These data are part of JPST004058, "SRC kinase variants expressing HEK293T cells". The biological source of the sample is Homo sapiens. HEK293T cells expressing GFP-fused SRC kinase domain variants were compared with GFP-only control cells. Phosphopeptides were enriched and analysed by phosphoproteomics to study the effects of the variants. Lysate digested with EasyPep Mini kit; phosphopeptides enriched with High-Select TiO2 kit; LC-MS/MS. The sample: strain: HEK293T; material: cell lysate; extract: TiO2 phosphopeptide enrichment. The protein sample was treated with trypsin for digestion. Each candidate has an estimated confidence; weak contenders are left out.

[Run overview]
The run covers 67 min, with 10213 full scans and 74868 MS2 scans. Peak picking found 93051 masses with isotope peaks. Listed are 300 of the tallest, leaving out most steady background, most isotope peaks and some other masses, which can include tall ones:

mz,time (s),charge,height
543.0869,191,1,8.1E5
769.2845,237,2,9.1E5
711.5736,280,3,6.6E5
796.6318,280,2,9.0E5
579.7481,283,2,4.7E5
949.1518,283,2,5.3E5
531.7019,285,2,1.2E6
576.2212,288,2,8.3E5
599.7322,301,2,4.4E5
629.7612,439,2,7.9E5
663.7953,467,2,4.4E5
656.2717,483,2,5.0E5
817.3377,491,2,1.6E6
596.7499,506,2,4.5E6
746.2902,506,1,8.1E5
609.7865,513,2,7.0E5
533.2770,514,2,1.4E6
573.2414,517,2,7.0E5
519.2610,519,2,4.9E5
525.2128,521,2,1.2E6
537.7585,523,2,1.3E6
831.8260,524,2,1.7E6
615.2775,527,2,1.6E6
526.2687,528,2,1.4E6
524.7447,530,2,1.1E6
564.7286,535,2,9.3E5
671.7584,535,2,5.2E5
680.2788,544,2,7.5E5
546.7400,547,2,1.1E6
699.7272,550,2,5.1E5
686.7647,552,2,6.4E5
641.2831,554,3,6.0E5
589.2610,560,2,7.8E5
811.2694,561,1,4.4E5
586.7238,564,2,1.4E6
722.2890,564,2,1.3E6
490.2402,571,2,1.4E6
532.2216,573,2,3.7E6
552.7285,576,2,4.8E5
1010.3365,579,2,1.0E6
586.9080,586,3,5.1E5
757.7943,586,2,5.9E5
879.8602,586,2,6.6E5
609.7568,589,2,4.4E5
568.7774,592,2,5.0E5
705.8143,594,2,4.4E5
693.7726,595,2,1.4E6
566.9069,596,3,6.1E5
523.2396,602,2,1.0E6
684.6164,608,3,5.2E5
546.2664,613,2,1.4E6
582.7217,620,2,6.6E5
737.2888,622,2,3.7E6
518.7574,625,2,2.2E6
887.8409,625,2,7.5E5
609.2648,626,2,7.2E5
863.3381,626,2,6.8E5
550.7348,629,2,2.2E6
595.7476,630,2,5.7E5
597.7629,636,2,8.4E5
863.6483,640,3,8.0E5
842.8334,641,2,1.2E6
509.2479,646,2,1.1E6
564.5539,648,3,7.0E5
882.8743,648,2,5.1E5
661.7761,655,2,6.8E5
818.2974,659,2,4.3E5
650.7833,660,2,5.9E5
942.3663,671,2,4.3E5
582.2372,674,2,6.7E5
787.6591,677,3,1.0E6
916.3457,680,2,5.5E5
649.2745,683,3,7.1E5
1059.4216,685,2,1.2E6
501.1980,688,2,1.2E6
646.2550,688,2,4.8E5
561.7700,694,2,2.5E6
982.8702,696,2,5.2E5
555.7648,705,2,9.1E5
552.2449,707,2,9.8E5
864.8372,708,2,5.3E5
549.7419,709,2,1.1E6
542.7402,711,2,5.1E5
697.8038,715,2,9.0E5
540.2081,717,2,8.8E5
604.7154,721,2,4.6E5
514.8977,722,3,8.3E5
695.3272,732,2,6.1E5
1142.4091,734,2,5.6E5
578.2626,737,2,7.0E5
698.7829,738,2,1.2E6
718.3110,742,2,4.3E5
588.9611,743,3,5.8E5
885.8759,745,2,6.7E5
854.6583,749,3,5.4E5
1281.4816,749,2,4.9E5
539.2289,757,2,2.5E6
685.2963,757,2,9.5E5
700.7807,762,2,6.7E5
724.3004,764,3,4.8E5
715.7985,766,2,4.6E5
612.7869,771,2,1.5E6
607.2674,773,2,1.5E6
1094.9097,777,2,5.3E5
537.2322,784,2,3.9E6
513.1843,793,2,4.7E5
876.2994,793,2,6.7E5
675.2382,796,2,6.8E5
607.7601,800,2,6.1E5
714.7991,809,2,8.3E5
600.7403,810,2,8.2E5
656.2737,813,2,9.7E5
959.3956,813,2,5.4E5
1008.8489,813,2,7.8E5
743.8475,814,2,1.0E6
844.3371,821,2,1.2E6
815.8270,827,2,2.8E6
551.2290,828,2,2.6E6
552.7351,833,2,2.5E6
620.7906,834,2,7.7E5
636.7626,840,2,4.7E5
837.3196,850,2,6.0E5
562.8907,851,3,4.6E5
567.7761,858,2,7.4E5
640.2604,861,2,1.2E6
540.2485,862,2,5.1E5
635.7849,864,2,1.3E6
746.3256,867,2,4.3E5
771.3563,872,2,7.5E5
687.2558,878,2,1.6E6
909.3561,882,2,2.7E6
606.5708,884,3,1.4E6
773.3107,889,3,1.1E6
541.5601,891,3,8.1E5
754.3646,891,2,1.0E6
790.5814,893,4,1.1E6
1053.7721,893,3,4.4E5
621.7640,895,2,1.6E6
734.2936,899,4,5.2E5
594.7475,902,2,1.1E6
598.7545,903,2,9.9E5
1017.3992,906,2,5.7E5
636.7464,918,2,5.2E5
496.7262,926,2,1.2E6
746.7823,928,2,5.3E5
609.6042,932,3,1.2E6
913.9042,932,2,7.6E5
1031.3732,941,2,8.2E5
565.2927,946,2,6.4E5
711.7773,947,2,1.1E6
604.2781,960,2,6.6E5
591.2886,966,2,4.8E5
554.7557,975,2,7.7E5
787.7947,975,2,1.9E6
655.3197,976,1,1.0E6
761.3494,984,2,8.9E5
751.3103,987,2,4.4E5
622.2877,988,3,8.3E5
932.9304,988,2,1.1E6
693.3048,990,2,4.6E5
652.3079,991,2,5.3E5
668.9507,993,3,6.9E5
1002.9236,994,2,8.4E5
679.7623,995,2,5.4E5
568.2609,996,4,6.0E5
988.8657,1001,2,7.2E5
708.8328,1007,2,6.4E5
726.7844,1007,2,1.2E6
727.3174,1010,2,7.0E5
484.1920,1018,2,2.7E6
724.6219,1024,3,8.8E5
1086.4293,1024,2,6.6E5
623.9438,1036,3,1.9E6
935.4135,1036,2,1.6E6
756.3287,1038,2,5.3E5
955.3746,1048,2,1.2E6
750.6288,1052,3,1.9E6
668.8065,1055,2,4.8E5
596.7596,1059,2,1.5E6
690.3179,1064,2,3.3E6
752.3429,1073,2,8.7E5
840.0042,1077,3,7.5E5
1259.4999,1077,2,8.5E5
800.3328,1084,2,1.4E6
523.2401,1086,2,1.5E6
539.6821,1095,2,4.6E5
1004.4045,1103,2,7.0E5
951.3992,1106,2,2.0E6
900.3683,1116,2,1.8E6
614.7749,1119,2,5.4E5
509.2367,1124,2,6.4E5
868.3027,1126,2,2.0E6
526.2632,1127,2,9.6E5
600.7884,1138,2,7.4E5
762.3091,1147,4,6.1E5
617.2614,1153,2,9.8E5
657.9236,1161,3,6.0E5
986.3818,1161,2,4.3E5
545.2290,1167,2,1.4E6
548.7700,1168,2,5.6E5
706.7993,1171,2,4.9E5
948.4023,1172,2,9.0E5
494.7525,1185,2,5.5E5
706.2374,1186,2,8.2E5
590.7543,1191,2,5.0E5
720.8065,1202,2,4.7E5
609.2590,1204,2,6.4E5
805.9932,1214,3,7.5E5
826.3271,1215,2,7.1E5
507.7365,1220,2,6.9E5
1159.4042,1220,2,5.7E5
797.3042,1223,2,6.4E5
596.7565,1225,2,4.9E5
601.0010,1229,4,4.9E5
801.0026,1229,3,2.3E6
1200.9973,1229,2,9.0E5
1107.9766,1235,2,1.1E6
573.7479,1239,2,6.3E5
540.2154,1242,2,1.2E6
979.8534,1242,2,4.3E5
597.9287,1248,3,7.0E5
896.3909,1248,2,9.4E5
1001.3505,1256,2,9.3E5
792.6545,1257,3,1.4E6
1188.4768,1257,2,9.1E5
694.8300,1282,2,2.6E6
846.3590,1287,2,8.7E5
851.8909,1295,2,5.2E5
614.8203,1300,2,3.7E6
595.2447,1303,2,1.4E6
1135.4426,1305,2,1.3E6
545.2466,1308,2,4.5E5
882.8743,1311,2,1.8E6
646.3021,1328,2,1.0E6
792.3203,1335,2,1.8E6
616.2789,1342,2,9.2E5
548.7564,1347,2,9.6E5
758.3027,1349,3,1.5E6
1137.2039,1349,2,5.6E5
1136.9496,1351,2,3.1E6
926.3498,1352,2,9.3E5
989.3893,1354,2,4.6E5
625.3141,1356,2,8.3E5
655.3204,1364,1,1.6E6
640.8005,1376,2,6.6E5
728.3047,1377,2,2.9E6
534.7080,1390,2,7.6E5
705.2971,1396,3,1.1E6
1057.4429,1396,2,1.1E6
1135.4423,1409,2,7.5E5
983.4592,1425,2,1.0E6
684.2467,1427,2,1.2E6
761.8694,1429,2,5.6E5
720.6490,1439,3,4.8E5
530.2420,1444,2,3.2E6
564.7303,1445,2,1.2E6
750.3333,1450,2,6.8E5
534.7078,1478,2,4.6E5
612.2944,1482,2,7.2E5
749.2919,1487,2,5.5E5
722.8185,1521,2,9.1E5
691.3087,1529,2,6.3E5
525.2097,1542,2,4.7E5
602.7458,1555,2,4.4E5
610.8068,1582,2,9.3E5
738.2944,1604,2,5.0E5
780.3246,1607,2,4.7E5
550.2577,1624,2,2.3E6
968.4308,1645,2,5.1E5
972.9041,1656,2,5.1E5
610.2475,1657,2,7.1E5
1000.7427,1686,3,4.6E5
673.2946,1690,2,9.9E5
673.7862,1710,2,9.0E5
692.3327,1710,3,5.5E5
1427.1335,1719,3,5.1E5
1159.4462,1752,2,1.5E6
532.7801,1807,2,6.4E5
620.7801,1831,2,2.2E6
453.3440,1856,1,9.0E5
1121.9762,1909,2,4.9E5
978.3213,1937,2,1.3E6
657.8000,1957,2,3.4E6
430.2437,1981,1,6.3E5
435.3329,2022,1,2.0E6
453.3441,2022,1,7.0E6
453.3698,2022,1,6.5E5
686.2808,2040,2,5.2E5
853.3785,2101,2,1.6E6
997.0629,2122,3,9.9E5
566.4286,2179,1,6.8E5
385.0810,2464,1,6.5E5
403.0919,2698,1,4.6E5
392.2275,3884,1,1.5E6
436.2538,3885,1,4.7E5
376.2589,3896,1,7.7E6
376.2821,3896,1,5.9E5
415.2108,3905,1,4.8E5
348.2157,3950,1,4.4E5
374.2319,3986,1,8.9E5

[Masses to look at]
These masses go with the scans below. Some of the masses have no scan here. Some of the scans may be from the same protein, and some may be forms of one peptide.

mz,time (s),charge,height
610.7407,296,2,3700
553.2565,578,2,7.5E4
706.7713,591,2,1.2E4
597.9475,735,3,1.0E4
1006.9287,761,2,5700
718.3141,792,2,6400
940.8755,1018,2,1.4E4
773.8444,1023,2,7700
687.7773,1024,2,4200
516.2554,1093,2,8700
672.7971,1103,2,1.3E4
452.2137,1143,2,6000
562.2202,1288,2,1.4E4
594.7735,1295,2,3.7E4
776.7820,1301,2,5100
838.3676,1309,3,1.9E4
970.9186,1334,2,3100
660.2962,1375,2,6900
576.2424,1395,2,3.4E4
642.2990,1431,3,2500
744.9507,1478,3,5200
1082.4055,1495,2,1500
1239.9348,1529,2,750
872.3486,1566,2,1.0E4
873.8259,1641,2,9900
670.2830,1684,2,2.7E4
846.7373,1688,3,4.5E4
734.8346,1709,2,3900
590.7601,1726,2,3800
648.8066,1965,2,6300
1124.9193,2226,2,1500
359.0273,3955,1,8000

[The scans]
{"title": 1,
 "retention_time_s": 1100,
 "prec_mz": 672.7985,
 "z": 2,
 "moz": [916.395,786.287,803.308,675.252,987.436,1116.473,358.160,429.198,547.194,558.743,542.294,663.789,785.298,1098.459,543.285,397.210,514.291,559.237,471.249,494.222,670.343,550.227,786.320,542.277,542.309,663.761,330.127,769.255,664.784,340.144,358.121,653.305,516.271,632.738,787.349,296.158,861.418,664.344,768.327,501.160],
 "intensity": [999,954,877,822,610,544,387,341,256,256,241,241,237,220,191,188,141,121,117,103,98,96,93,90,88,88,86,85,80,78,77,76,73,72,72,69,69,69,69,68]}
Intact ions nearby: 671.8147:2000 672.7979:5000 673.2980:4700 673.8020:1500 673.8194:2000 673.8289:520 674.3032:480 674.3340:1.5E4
Matched peaks: 340.144 (b3-H2O), 358.160 (b3), 429.198 (b4), 494.222 (y7^2+), 514.291 (a5), 542.277 (b5), 547.194 (y3), 550.227 (y8-NH3^2+), 558.743 (y8^2+), 653.305 (b6-NH3), 663.789 (parent-H2O^2+), 670.343 (b6), 675.252 (y4), 785.298 (y5-H2O), 786.287 (y5-NH3), 803.308 (y5), 916.395 (y6), 987.436 (y7), 1098.459 (y8-H2O), 1116.473 (y8)
Ranked matches:
1. VEEAIQQY[Phospho]ER (confidence 99%)

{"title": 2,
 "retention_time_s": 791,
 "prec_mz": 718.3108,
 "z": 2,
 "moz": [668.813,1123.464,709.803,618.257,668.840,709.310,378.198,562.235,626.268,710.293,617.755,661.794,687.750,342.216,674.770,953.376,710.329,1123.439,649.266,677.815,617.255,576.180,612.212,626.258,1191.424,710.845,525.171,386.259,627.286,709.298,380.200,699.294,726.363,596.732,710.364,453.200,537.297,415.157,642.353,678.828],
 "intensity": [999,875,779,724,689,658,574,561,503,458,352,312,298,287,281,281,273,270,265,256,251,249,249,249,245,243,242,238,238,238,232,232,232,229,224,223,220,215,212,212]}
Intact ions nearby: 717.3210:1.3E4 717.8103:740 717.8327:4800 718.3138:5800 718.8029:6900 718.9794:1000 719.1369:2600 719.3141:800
Matched peaks: 378.198 (y4), 562.235 (y11^2+), 617.255 (y12-H2O^2+), 617.755 (y12-NH3^2+), 626.268 (y12^2+), 709.298 (parent-H2O^2+), 710.329 (y8), 1123.464 (y11)
Ranked matches:
1. PSQGLY[Phospho]SSSASSGK (confidence 65%)

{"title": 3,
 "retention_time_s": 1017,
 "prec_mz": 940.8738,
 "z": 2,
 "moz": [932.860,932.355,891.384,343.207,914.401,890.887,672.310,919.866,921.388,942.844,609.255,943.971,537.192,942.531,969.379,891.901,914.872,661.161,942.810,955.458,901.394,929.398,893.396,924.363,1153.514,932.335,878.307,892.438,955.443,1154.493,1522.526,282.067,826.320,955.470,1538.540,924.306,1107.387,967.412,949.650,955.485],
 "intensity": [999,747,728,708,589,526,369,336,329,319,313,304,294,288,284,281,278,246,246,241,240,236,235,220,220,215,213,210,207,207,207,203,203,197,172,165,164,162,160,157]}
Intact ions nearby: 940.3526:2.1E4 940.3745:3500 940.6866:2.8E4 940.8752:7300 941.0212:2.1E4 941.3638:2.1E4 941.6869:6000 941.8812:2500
Matched peaks: 343.207 (y3), 891.901 (parent-H3PO4^2+), 932.355 (parent-NH3^2+), 932.860 (parent-NH3^2+ isotope), 1107.387 (b10), 1153.514 (y9), 1538.540 (b13)
Ranked matches:
1. NGS[Phospho]FGGQYSEC[Carbamidomethyl]RDPAR (confidence 20%)
2. NGSFGGQY[Phospho]SEC[Carbamidomethyl]RDPAR (confidence 20%)
3. NGSFGGQYS[Phospho]EC[Carbamidomethyl]RDPAR (confidence 15%)
Positional isomers that this scan does not fully resolve.

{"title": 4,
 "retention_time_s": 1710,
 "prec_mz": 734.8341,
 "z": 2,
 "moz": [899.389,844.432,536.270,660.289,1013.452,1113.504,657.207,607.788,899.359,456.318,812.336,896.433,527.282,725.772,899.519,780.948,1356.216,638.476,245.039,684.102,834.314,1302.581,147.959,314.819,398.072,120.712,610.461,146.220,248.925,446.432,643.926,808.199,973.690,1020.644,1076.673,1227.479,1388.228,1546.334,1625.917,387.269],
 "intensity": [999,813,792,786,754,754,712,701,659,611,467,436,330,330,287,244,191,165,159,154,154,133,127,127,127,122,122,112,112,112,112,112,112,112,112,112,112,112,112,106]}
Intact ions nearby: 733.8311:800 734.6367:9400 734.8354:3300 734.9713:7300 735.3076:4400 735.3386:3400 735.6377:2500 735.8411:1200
Matched peaks: none made
Ranked matches: unassigned

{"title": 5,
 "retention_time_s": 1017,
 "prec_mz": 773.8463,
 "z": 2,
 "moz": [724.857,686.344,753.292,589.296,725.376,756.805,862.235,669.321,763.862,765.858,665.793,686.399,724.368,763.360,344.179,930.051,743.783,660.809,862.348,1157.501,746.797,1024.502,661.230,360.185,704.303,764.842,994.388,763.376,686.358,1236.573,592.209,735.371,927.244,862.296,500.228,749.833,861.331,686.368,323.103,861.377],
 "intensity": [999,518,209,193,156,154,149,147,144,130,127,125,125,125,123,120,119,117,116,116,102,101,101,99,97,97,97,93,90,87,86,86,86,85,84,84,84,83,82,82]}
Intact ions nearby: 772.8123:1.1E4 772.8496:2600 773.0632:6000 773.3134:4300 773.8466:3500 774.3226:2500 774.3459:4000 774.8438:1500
Matched peaks: 589.296 (y6), 660.809 (y13-H3PO4^2+), 661.230 (b5), 669.321 (y7-NH3), 686.344 (y7), 724.857 (parent-H3PO4^2+), 763.360 (b7-H3PO4), 764.842 (parent-H2O^2+), 861.331 (b7)
Ranked matches:
1. KYS[Phospho]DSSLPPSNSGK (confidence 45%)
2. KYSDS[Phospho]SLPPSNSGK (confidence 30%)
3. KYSDSS[Phospho]LPPSNSGK (confidence 10%)
Positional isomers that this scan does not fully resolve.

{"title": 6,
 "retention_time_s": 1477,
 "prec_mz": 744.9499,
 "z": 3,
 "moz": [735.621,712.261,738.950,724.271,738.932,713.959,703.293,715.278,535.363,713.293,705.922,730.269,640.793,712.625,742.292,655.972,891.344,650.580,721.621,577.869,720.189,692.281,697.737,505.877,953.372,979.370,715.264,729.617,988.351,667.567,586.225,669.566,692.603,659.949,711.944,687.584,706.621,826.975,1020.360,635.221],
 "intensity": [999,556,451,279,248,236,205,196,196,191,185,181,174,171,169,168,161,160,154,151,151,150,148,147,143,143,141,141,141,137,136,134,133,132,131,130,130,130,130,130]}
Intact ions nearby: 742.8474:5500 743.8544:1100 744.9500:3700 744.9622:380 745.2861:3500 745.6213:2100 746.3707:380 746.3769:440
Matched peaks: none made
Ranked matches: unidentified

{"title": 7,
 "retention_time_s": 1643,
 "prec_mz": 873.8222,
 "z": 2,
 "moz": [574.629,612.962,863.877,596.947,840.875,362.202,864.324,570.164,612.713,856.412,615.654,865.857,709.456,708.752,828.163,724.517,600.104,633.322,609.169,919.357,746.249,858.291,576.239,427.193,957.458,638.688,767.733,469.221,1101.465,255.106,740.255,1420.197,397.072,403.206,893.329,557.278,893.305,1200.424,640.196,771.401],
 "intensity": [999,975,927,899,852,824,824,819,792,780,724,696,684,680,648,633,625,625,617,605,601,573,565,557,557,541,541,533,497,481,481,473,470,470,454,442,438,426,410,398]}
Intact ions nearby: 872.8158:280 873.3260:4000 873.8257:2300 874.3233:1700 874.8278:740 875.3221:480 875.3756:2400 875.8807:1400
Matched peaks: none made
Ranked matches: not identified

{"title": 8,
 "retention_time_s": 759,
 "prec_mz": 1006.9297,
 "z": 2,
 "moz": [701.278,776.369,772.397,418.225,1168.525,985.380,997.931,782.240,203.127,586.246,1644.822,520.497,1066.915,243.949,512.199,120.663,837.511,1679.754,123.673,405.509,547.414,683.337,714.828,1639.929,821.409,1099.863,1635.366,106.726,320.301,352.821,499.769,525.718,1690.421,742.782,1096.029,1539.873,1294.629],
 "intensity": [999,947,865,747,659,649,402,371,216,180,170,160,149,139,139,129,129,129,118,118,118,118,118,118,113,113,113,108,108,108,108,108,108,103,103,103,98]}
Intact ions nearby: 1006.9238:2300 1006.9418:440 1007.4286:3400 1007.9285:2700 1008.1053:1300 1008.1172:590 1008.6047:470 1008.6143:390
Matched peaks: 418.225 (y4), 586.246 (b7), 701.278 (b8), 776.369 (y8), 997.931 (parent-H2O^2+)
Ranked matches:
1. SDGAPASDS[Phospho]KPGSSEAAPSSK (confidence 30%)
2. SDGAPASDSKPGS[Phospho]SEAAPSSK (confidence 15%)
3. SDGAPASDSKPGSS[Phospho]EAAPSSK (confidence 5%)
4. S[Phospho]DGAPASDSKPGSSEAAPSSK (confidence 5%)
Positional isomers that this scan does not fully resolve.

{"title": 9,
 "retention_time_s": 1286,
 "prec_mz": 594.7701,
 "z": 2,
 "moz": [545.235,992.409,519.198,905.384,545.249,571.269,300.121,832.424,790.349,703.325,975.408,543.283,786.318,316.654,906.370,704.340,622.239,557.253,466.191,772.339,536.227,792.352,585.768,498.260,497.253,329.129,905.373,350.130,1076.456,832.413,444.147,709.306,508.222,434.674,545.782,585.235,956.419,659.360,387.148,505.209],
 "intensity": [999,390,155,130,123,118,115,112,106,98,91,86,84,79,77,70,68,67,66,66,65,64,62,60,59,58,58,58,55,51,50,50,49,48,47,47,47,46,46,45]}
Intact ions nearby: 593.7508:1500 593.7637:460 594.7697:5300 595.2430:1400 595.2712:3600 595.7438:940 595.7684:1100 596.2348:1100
Matched peaks: 300.121 (internal PSD), 387.148 (internal PSDS), 519.198 (y3), 536.227 (y9-H2O^2+), 545.235 (y9^2+), 545.782 (parent-H3PO4^2+), 557.253 (b6), 571.269 (internal PSDSAI), 585.768 (parent-H2O^2+), 703.325 (y5), 772.339 (y6-H2O), 790.349 (y6), 905.373 (y7), 992.409 (y8)
Ranked matches:
1. VPSDSAITY[Phospho]R (confidence 99%)

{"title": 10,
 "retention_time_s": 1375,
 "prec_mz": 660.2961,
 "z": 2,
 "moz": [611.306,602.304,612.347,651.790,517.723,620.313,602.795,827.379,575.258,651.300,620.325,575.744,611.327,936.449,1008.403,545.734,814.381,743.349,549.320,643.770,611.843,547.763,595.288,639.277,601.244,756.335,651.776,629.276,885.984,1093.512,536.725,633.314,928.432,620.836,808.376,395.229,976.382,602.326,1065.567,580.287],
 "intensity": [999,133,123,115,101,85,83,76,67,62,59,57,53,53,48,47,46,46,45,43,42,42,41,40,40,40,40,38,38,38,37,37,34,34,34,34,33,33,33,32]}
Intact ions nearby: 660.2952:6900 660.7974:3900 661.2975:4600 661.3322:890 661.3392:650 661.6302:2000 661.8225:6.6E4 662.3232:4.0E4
Matched peaks: 395.229 (y3), 517.723 (y8^2+), 611.306 (parent-H3PO4^2+), 651.300 (parent-H2O^2+), 651.776 (parent-NH3^2+), 756.335 (b7-H3PO4), 827.379 (b8-H3PO4), 928.432 (b9-H3PO4), 1008.403 (b9-H2O)
Ranked matches:
1. LGDMRNS[Phospho]ATFK (confidence 90%)

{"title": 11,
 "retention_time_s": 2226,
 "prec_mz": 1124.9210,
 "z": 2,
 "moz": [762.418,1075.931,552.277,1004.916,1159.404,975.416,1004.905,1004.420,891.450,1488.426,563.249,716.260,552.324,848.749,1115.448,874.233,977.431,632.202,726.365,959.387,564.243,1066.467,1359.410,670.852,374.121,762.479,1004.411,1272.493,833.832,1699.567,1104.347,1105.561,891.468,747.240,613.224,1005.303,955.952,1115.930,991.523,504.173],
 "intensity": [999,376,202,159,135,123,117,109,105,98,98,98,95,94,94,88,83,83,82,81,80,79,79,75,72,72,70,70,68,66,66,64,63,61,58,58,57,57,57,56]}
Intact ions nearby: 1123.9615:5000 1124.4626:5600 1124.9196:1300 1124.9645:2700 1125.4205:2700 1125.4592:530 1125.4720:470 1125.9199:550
Matched peaks: 374.121 (b3), 552.277 (y4), 632.202 (b5), 747.240 (b6), 762.418 (y6), 891.450 (y7), 1075.931 (parent-H3PO4^2+), 1105.561 (y9), 1115.930 (parent-H2O^2+)
Ranked matches:
1. DEEEEDS[Phospho]DDDVEPITEFR (confidence 90%)

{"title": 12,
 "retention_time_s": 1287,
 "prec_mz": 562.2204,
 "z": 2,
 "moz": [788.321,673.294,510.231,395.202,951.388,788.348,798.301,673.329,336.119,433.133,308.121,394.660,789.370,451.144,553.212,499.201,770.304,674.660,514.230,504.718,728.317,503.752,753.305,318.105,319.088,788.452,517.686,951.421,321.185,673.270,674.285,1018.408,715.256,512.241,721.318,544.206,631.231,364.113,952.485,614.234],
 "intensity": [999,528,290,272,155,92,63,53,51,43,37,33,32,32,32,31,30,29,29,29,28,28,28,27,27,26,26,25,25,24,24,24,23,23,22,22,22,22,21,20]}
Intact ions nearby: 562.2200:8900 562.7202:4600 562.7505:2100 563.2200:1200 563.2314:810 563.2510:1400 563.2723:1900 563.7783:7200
Matched peaks: 308.121 (a3), 318.105 (b3-H2O), 336.119 (b3), 394.660 (y6^2+), 395.202 (y3), 433.133 (b4-H2O), 451.144 (b4), 510.231 (y4), 553.212 (parent-H2O^2+), 673.294 (y5), 770.304 (y6-H2O), 788.321 (y6), 951.388 (y7)
Ranked matches:
1. DGYDYDGYR (confidence 99%)

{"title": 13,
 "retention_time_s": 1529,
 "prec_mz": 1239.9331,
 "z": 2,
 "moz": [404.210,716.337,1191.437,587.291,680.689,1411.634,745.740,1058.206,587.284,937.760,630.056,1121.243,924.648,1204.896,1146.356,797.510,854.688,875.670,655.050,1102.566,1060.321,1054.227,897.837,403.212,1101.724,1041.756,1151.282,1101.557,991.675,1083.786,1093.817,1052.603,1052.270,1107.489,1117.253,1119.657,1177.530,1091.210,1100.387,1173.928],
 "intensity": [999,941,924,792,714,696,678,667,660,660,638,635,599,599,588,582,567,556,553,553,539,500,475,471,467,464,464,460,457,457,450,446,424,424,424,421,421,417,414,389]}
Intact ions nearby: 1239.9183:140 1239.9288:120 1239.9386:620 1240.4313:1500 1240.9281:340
Matched peaks: 403.212 (y3), 587.291 (y5), 716.337 (y6), 1177.530 (y11-H3PO4)
Ranked matches:
1. EDSC[Carbamidomethyl]SGSDAGS[Phospho]AAGS[Phospho]TYEPSPMR (confidence 15%)
2. EDSC[Carbamidomethyl]S[Phospho]GSDAGSAAGS[Phospho]TYEPSPMR (confidence 10%)
3. EDSC[Carbamidomethyl]SGS[Phospho]DAGSAAGS[Phospho]TYEPSPMR (confidence 10%)
4. EDS[Phospho]C[Carbamidomethyl]SGSDAGSAAGS[Phospho]TYEPSPMR (confidence 10%)
Positional isomers that this scan does not fully resolve.

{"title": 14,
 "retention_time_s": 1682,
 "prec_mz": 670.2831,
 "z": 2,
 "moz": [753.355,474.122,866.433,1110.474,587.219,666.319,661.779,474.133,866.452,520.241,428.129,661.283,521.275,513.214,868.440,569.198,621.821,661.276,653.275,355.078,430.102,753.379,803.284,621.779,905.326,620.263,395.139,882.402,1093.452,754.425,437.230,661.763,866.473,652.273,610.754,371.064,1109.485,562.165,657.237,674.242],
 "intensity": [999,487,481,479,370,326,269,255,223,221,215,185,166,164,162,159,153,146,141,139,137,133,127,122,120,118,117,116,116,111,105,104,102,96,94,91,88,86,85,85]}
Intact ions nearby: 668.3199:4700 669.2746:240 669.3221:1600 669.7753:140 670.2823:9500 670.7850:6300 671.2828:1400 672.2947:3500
Matched peaks: 474.122 (b3), 569.198 (b4-H2O), 587.219 (b4), 610.754 (y9-H2O^2+), 661.276 (parent-H2O^2+), 661.763 (parent-NH3^2+), 666.319 (y5), 674.242 (b5), 753.355 (y6), 866.433 (y7), 1109.485 (y8)
Ranked matches:
1. TEY[Phospho]ISTEFNR (confidence 90%)

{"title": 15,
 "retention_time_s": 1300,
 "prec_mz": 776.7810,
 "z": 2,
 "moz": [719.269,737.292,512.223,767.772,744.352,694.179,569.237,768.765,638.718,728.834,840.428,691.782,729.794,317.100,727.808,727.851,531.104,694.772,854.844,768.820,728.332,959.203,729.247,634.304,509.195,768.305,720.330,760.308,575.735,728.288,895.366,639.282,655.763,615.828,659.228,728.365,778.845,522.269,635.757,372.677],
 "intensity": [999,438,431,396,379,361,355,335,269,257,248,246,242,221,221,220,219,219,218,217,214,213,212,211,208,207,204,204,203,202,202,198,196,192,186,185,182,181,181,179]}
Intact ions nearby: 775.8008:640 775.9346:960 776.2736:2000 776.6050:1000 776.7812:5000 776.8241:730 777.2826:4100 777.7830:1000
Matched peaks: 372.677 (y5^2+), 531.104 (b4), 569.237 (y8^2+), 694.179 (b5), 719.269 (y10^2+), 744.352 (y5), 767.772 (parent-H2O^2+)
Ranked matches:
1. DGY[Phospho]DYDGY[Phospho]RLR (confidence 95%)

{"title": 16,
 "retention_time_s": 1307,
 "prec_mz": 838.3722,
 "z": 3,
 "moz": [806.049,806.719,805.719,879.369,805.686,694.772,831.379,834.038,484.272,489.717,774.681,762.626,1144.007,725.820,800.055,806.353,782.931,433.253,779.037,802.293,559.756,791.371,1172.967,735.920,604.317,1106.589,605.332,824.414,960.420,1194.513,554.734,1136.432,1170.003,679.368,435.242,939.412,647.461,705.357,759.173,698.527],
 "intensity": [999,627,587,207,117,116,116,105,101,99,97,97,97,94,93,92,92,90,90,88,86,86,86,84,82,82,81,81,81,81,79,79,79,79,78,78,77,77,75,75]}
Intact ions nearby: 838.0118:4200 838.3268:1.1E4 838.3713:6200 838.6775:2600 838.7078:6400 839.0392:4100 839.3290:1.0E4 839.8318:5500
Matched peaks: 489.717 (y8^2+), 805.719 (parent-H3PO4^3+), 806.049 (parent-H3PO4^3+ isotope), 879.369 (y7), 960.420 (y8-H2O), 1106.589 (b11-H3PO4)
Ranked matches:
1. AVRPEVNTVAS[Phospho]SDEVC[Carbamidomethyl]DGDREK (confidence 20%)
2. AVRPEVNTVASS[Phospho]DEVC[Carbamidomethyl]DGDREK (confidence 20%)
3. AVRPEVNT[Phospho]VASSDEVC[Carbamidomethyl]DGDREK (confidence 20%)
Positional isomers that this scan does not fully resolve.

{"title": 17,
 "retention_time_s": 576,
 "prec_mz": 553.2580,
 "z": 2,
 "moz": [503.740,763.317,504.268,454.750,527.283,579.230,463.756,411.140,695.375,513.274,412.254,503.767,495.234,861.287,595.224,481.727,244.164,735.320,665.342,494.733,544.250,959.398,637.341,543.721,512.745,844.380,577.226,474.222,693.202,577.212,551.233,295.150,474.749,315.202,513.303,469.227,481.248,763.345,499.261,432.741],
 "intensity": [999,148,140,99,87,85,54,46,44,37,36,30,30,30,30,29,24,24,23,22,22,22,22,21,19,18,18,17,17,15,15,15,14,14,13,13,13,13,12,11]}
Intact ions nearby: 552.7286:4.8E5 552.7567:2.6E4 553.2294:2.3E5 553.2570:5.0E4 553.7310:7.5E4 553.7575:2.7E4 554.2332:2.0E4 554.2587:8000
Matched peaks: 411.140 (b3), 481.248 (b5-H3PO4), 504.268 (parent-H3PO4^2+), 527.283 (y5), 544.250 (parent-H2O^2+), 551.233 (a5), 579.230 (b5), 695.375 (y7), 844.380 (b8), 959.398 (b9)
Ranked matches:
1. SRS[Phospho]PAPPADK (confidence 65%)
2. S[Phospho]RSPAPPADK (confidence 25%)
Positional isomers that this scan does not fully resolve.

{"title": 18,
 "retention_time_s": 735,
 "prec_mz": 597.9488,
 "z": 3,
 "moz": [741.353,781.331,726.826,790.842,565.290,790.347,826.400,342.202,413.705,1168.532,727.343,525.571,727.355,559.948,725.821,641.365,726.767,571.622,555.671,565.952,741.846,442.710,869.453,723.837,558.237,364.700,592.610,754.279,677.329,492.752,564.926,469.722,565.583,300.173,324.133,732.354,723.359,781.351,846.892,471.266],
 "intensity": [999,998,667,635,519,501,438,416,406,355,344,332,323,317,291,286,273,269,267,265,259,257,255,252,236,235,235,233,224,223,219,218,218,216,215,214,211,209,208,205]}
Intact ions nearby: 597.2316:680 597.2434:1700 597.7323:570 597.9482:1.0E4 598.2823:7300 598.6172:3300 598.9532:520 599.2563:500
Matched peaks: 324.133 (internal DHA), 342.202 (b3), 364.700 (b7^2+), 413.705 (y7^2+), 564.926 (y15^3+), 565.290 (parent-H3PO4^3+), 641.365 (b6), 725.821 (y13^2+), 727.343 (y6), 741.353 (y14-H3PO4^2+), 781.331 (y14-H2O^2+), 790.347 (y14^2+), 790.842 (y14^2+ isotope), 826.400 (y7), 846.892 (y15^2+)
Ranked matches:
1. VIEGKNSS[Phospho]AVEQDHAK (confidence 50%)
2. VIEGKNS[Phospho]SAVEQDHAK (confidence 40%)
Positional isomers that this scan does not fully resolve.

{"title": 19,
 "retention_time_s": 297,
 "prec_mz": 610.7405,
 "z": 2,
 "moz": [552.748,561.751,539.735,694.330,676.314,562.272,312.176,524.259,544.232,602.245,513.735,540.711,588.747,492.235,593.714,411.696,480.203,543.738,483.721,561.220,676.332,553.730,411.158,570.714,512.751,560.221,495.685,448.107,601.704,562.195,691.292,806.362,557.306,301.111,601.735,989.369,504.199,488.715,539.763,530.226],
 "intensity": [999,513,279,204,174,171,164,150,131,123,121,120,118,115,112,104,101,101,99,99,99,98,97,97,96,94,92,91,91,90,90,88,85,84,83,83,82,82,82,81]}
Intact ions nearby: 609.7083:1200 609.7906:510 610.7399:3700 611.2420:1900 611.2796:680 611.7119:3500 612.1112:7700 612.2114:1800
Matched peaks: none made
Ranked matches: no reliable match

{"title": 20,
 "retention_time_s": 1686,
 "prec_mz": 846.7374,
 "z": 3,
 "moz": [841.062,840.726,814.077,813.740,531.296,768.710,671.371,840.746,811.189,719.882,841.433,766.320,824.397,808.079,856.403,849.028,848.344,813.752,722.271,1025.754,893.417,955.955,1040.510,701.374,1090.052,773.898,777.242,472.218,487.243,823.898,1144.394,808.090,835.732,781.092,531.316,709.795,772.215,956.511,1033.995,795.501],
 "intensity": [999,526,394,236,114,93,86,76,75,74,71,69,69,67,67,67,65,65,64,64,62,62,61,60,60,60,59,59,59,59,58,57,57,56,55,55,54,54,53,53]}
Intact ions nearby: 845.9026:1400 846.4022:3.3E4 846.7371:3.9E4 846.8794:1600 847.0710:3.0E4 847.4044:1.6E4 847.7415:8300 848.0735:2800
Matched peaks: 814.077 (parent-H3PO4^3+), 840.726 (parent-H2O^3+), 841.062 (parent-NH3^3+)
Ranked matches:
1. NLQFSETSTRTGTSQSLS[Phospho]SLTGR (confidence 15%)
2. NLQFSETSTRTGTSQSLSS[Phospho]LTGR (confidence 15%)
3. NLQFSETSTRTGTSQS[Phospho]LSSLTGR (confidence 10%)
Positional isomers that this scan does not fully resolve.

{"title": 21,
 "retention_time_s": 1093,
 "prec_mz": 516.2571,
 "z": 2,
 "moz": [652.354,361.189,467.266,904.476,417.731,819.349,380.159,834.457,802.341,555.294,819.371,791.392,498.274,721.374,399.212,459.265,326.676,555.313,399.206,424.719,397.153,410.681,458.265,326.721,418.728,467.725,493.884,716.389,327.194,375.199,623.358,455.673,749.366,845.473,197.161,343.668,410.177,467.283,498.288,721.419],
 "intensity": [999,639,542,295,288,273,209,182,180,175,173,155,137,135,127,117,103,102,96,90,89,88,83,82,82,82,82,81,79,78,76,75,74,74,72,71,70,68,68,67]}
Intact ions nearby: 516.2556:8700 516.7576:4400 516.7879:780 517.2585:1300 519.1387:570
Matched peaks: 326.676 (y6^2+), 361.189 (y7-H3PO4^2+), 380.159 (b3), 399.212 (y3), 410.177 (y7^2+), 417.731 (y8-H3PO4^2+), 467.266 (parent-H3PO4^2+), 498.274 (y4), 555.294 (y5), 652.354 (y6), 721.374 (y7-H3PO4), 819.349 (y7), 834.457 (y8-H3PO4)
Ranked matches:
1. VLS[Phospho]PGVSHR (confidence 99%)

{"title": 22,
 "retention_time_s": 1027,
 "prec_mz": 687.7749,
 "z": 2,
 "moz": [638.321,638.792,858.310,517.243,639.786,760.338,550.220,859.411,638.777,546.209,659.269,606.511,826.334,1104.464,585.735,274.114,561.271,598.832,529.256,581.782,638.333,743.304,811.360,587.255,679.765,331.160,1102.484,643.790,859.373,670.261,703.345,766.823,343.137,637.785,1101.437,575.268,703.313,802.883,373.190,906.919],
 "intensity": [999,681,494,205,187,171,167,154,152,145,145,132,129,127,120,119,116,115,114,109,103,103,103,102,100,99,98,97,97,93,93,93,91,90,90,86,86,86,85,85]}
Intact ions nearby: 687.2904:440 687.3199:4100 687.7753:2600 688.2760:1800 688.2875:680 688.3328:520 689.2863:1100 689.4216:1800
Matched peaks: 274.114 (b2), 331.160 (internal SSGV), 343.137 (b3-H2O), 517.243 (b5), 585.735 (y14-H2O^2+), 638.792 (parent-H3PO4^2+), 703.313 (y9-H3PO4), 760.338 (y10-H3PO4), 858.310 (y10), 859.411 (y11-H3PO4), 1101.437 (y13)
Ranked matches:
1. WSSGVGGSGGGSS[Phospho]GR (confidence 30%)
2. WSSGVGGS[Phospho]GGGSSGR (confidence 30%)
3. WSSGVGGSGGGS[Phospho]SGR (confidence 30%)
Positional isomers that this scan does not fully resolve.

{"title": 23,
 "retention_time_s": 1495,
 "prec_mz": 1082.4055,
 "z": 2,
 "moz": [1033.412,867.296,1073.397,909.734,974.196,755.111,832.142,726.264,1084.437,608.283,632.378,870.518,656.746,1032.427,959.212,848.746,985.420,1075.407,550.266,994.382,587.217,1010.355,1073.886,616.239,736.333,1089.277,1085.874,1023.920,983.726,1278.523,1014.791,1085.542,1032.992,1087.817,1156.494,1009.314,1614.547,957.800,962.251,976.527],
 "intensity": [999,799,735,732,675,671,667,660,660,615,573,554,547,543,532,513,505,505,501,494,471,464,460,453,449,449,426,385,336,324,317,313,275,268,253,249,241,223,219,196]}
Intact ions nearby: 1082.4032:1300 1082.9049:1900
Matched peaks: 550.266 (y5), 736.333 (y7), 1033.412 (parent-H3PO4^2+), 1073.397 (parent-H2O^2+), 1073.886 (parent-NH3^2+), 1156.494 (y11), 1614.547 (b14)
Ranked matches:
1. RVS[Phospho]SSES[Phospho]DFSDAEGGMQSK (confidence 15%)
2. RVSS[Phospho]SES[Phospho]DFSDAEGGMQSK (confidence 15%)
3. RVSSS[Phospho]ES[Phospho]DFSDAEGGMQSK (confidence 10%)
Positional isomers that this scan does not fully resolve.

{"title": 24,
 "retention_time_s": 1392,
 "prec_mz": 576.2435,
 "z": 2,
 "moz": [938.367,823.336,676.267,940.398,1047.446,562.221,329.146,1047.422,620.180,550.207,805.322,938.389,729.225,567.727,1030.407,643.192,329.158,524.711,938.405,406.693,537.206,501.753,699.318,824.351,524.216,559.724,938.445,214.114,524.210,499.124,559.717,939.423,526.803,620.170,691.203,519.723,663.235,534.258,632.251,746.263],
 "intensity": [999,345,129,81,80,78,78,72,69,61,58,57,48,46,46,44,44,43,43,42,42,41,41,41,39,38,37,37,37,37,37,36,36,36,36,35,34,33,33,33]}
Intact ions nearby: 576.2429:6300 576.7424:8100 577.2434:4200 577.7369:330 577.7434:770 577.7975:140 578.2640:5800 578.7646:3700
Matched peaks: 329.146 (b3), 562.221 (y4), 567.727 (parent-NH3^2+), 620.170 (internal DFNY[Phospho]), 676.267 (y5), 805.322 (y6-H2O), 823.336 (y6), 938.367 (y7)
Ranked matches:
1. NVDFNY[Phospho]ATK (confidence 98%)

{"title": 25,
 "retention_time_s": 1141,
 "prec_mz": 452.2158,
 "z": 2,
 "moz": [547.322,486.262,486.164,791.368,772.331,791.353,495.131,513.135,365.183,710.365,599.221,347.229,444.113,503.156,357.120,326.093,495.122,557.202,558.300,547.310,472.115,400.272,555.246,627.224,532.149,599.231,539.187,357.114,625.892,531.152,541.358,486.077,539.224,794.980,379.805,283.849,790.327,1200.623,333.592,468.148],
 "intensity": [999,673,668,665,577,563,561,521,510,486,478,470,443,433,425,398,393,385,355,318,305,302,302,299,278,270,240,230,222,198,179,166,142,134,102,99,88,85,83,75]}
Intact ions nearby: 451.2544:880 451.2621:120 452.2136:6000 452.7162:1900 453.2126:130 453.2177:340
Matched peaks: 347.229 (y3), 357.120 (b2), 444.113 (internal Y[Phospho]EA), 468.148 (b3-H2O), 486.164 (b3), 531.152 (internal Y[Phospho]EAS), 539.187 (b4-H2O), 547.310 (y5), 557.202 (b4), 772.331 (y6-H2O)
Ranked matches:
1. IY[Phospho]EASIK (confidence 95%)

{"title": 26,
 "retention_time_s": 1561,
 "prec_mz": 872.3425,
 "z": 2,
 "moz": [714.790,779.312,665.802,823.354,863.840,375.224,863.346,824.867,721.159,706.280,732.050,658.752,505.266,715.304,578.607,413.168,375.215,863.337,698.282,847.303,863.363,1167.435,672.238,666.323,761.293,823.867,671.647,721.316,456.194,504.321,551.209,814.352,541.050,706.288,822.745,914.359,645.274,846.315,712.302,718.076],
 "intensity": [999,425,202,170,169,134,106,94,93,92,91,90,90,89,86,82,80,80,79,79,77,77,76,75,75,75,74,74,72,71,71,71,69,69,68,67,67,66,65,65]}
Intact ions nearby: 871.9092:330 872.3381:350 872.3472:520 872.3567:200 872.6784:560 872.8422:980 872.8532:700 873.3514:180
Matched peaks: 375.224 (y3), 413.168 (b4), 665.802 (y12-H3PO4^2+), 706.280 (y12-NH3^2+), 714.790 (y12^2+), 779.312 (y13^2+), 823.354 (parent-H3PO4^2+), 863.337 (parent-H2O^2+), 863.840 (parent-NH3^2+)
Ranked matches:
1. ADEPSSEES[Phospho]DLEIDK (confidence 60%)
2. ADEPSS[Phospho]EESDLEIDK (confidence 20%)
3. ADEPS[Phospho]SEESDLEIDK (confidence 10%)
Positional isomers that this scan does not fully resolve.

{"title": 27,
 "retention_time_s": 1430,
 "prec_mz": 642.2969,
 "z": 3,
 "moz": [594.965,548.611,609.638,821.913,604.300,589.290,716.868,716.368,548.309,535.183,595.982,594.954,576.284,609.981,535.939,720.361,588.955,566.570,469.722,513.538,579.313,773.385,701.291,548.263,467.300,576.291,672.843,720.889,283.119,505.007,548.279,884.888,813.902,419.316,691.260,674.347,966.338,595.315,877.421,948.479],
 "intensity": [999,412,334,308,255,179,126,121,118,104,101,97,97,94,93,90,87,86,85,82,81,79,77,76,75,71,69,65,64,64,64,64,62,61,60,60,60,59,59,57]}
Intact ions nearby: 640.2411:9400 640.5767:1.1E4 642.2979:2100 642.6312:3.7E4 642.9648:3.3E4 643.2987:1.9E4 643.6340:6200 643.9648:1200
Matched peaks: 548.279 (y15^3+), 609.638 (parent-H3PO4^3+), 672.843 (y12^2+), 716.368 (y13^2+), 716.868 (y13^2+ isotope), 773.385 (y14^2+), 821.913 (y15^2+)
Ranked matches:
1. TT[Phospho]PNSGDVQVTEDAVRR (confidence 70%)
2. T[Phospho]TPNSGDVQVTEDAVRR (confidence 20%)
Positional isomers that this scan does not fully resolve.

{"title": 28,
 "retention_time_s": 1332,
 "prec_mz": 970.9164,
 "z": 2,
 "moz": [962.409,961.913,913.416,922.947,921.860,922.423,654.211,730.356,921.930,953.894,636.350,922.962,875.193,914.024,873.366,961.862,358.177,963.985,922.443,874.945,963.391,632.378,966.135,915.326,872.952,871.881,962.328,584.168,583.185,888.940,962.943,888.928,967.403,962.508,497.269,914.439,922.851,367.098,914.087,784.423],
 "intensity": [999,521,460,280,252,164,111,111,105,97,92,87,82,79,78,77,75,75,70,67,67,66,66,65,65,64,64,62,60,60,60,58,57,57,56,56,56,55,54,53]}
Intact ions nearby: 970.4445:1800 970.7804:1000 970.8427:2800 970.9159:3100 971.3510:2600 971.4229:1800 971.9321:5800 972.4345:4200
Matched peaks: 367.098 (b3), 583.185 (b5), 636.350 (y5), 654.211 (b6), 913.416 (b11-H3PO4), 921.930 (parent-H3PO4^2+), 961.913 (parent-H2O^2+), 962.409 (parent-NH3^2+)
Ranked matches:
1. QAS[Phospho]TDAGTAGALT[Phospho]PQHVR (confidence 40%)
2. QAST[Phospho]DAGTAGALT[Phospho]PQHVR (confidence 35%)
3. QASTDAGT[Phospho]AGALT[Phospho]PQHVR (confidence 10%)
Positional isomers that this scan does not fully resolve.

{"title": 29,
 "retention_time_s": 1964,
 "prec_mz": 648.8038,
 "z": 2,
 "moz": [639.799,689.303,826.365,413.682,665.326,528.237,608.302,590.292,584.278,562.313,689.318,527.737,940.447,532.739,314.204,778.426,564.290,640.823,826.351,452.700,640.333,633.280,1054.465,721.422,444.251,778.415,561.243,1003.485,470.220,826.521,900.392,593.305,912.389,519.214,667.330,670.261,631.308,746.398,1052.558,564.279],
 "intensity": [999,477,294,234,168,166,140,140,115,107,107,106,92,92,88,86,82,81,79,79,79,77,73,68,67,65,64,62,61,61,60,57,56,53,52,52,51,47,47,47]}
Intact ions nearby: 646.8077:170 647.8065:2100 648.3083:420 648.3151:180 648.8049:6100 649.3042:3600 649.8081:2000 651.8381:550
Matched peaks: 413.682 (y6^2+), 470.220 (y7^2+), 527.737 (y8^2+), 584.278 (y9^2+), 590.292 (b5-H2O), 608.302 (b5), 639.799 (parent-H2O^2+), 665.326 (b6), 689.303 (y5), 778.415 (b7), 826.365 (y6), 1054.465 (y8)
Ranked matches:
1. ELDLHGLY[Phospho]TR (confidence 99%)

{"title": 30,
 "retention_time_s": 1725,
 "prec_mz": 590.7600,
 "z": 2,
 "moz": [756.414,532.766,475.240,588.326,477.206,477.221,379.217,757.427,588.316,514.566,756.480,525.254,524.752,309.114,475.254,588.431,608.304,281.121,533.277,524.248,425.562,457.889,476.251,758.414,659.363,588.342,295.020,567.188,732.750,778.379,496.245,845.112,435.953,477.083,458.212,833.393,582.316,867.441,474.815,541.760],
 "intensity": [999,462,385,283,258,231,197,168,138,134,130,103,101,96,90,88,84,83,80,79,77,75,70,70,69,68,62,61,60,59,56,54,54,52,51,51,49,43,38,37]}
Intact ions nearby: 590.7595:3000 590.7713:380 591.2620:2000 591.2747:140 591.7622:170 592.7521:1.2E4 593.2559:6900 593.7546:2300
Matched peaks: 458.212 (y3-NH3), 475.240 (y3), 588.326 (y4), 608.304 (b6-H3PO4), 659.363 (y5), 756.414 (y6), 867.441 (y7-NH3)
Ranked matches:
1. ES[Phospho]QPAIWNR (confidence 99%)

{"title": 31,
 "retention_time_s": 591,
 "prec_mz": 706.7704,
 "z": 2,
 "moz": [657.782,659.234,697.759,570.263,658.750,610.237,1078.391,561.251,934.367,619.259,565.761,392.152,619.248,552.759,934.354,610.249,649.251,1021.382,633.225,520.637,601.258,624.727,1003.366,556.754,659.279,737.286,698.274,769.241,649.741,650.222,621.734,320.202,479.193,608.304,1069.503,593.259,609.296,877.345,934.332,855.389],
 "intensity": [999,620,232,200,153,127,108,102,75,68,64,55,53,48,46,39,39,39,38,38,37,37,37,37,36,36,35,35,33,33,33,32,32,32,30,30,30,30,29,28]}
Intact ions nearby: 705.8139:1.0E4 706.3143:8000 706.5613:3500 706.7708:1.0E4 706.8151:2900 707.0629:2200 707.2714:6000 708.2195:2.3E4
Matched peaks: 392.152 (b5), 479.193 (b6), 649.741 (y14^2+), 657.782 (parent-H3PO4^2+), 697.759 (parent-H2O^2+), 737.286 (b10), 934.332 (y10), 1003.366 (y11-H2O), 1021.382 (y11), 1078.391 (y12)
Ranked matches:
1. GGGYGSGGGSGGY[Phospho]GSR (confidence 25%)
2. GGGYGSGGGSGGYGS[Phospho]R (confidence 20%)
Positional isomers that this scan does not fully resolve.

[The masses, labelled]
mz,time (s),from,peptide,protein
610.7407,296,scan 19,unlabelled,-
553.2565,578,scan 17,SRS[Phospho]PAPPADK (site uncertain),NCOR2
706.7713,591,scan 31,GGGYGSGGGSGGY[Phospho]GSR (only a guess),"HNRNPA3, if the peptide is right"
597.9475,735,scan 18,VIEGKNSS[Phospho]AVEQDHAK (site uncertain),CDKN2AIP
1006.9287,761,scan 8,SDGAPASDS[Phospho]KPGSSEAAPSSK (only a guess),"BASP1, if the peptide is right"
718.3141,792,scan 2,PSQGLY[Phospho]SSSASSGK (uncertain),"UBR5, if the peptide is right"
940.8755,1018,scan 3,NGS[Phospho]FGGQYSEC[Carbamidomethyl]RDPAR (only a guess),"AKAP8, if the peptide is right"
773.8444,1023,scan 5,KYS[Phospho]DSSLPPSNSGK (site uncertain),ARID2
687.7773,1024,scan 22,WSSGVGGSGGGSS[Phospho]GR (site uncertain),UBR5
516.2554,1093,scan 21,VLS[Phospho]PGVSHR,MDC1
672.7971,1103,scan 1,VEEAIQQY[Phospho]ER,KIF20B
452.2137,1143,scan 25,IY[Phospho]EASIK,ARID4A
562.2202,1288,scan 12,DGYDYDGYR,SRSF1
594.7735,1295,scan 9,VPSDSAITY[Phospho]R,NCOR2
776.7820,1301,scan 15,DGY[Phospho]DYDGY[Phospho]RLR,SRSF1
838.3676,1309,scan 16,AVRPEVNTVAS[Phospho]SDEVC[Carbamidomethyl]DGDREK (only a guess),"PHF2, if the peptide is right"
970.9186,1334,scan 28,QAS[Phospho]TDAGTAGALT[Phospho]PQHVR (site uncertain),YAP1
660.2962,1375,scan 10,LGDMRNS[Phospho]ATFK,TPD52L2
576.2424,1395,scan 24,NVDFNY[Phospho]ATK,ATXN2L
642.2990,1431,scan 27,TT[Phospho]PNSGDVQVTEDAVRR (site uncertain),GTF2F1
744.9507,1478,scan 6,unlabelled,-
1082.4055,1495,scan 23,RVS[Phospho]SSES[Phospho]DFSDAEGGMQSK (only a guess),"HEATR6, if the peptide is right"
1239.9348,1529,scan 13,EDSC[Carbamidomethyl]SGSDAGS[Phospho]AAGS[Phospho]TYEPSPMR (only a guess),"HEATR6, if the peptide is right"
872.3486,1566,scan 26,ADEPSSEES[Phospho]DLEIDK (site uncertain),ST13 (or a close relative)
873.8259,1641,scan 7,unlabelled,-
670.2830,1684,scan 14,TEY[Phospho]ISTEFNR,PAF1
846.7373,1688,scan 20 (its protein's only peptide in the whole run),NLQFSETSTRTGTSQSLS[Phospho]SLTGR (only a guess),"LRRD1, if the peptide is right (rests on one peptide)"
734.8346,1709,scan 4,unlabelled,-
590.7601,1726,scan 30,ES[Phospho]QPAIWNR,MDC1
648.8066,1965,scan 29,ELDLHGLY[Phospho]TR,ARID2
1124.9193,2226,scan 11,DEEEEDS[Phospho]DDDVEPITEFR,CLNS1A
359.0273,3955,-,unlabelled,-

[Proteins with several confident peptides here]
- Scans 5 and 29: 2 peptides of AT-rich interactive domain-containing protein 2 (ARID2, Q68CP9). These scans cover residues 44-53 and 1298-1311 of its 1835 residues.
- Scans 9 and 17: 2 peptides of Nuclear receptor corepressor 2 (NCOR2, Q9Y618). These scans cover residues 1023-1032 and 1217-1226 of its 2514 residues.
- Scans 12 and 15: 2 peptides of Serine/arginine-rich splicing factor 1 (SRSF1, Q07955). These scans cover residues 75-85 of its 248 residues.
- Scans 21 and 30: 2 peptides of Mediator of DNA damage checkpoint protein 1 (MDC1, Q14676). These scans cover residues 106-114 and 421-429 of its 2089 residues.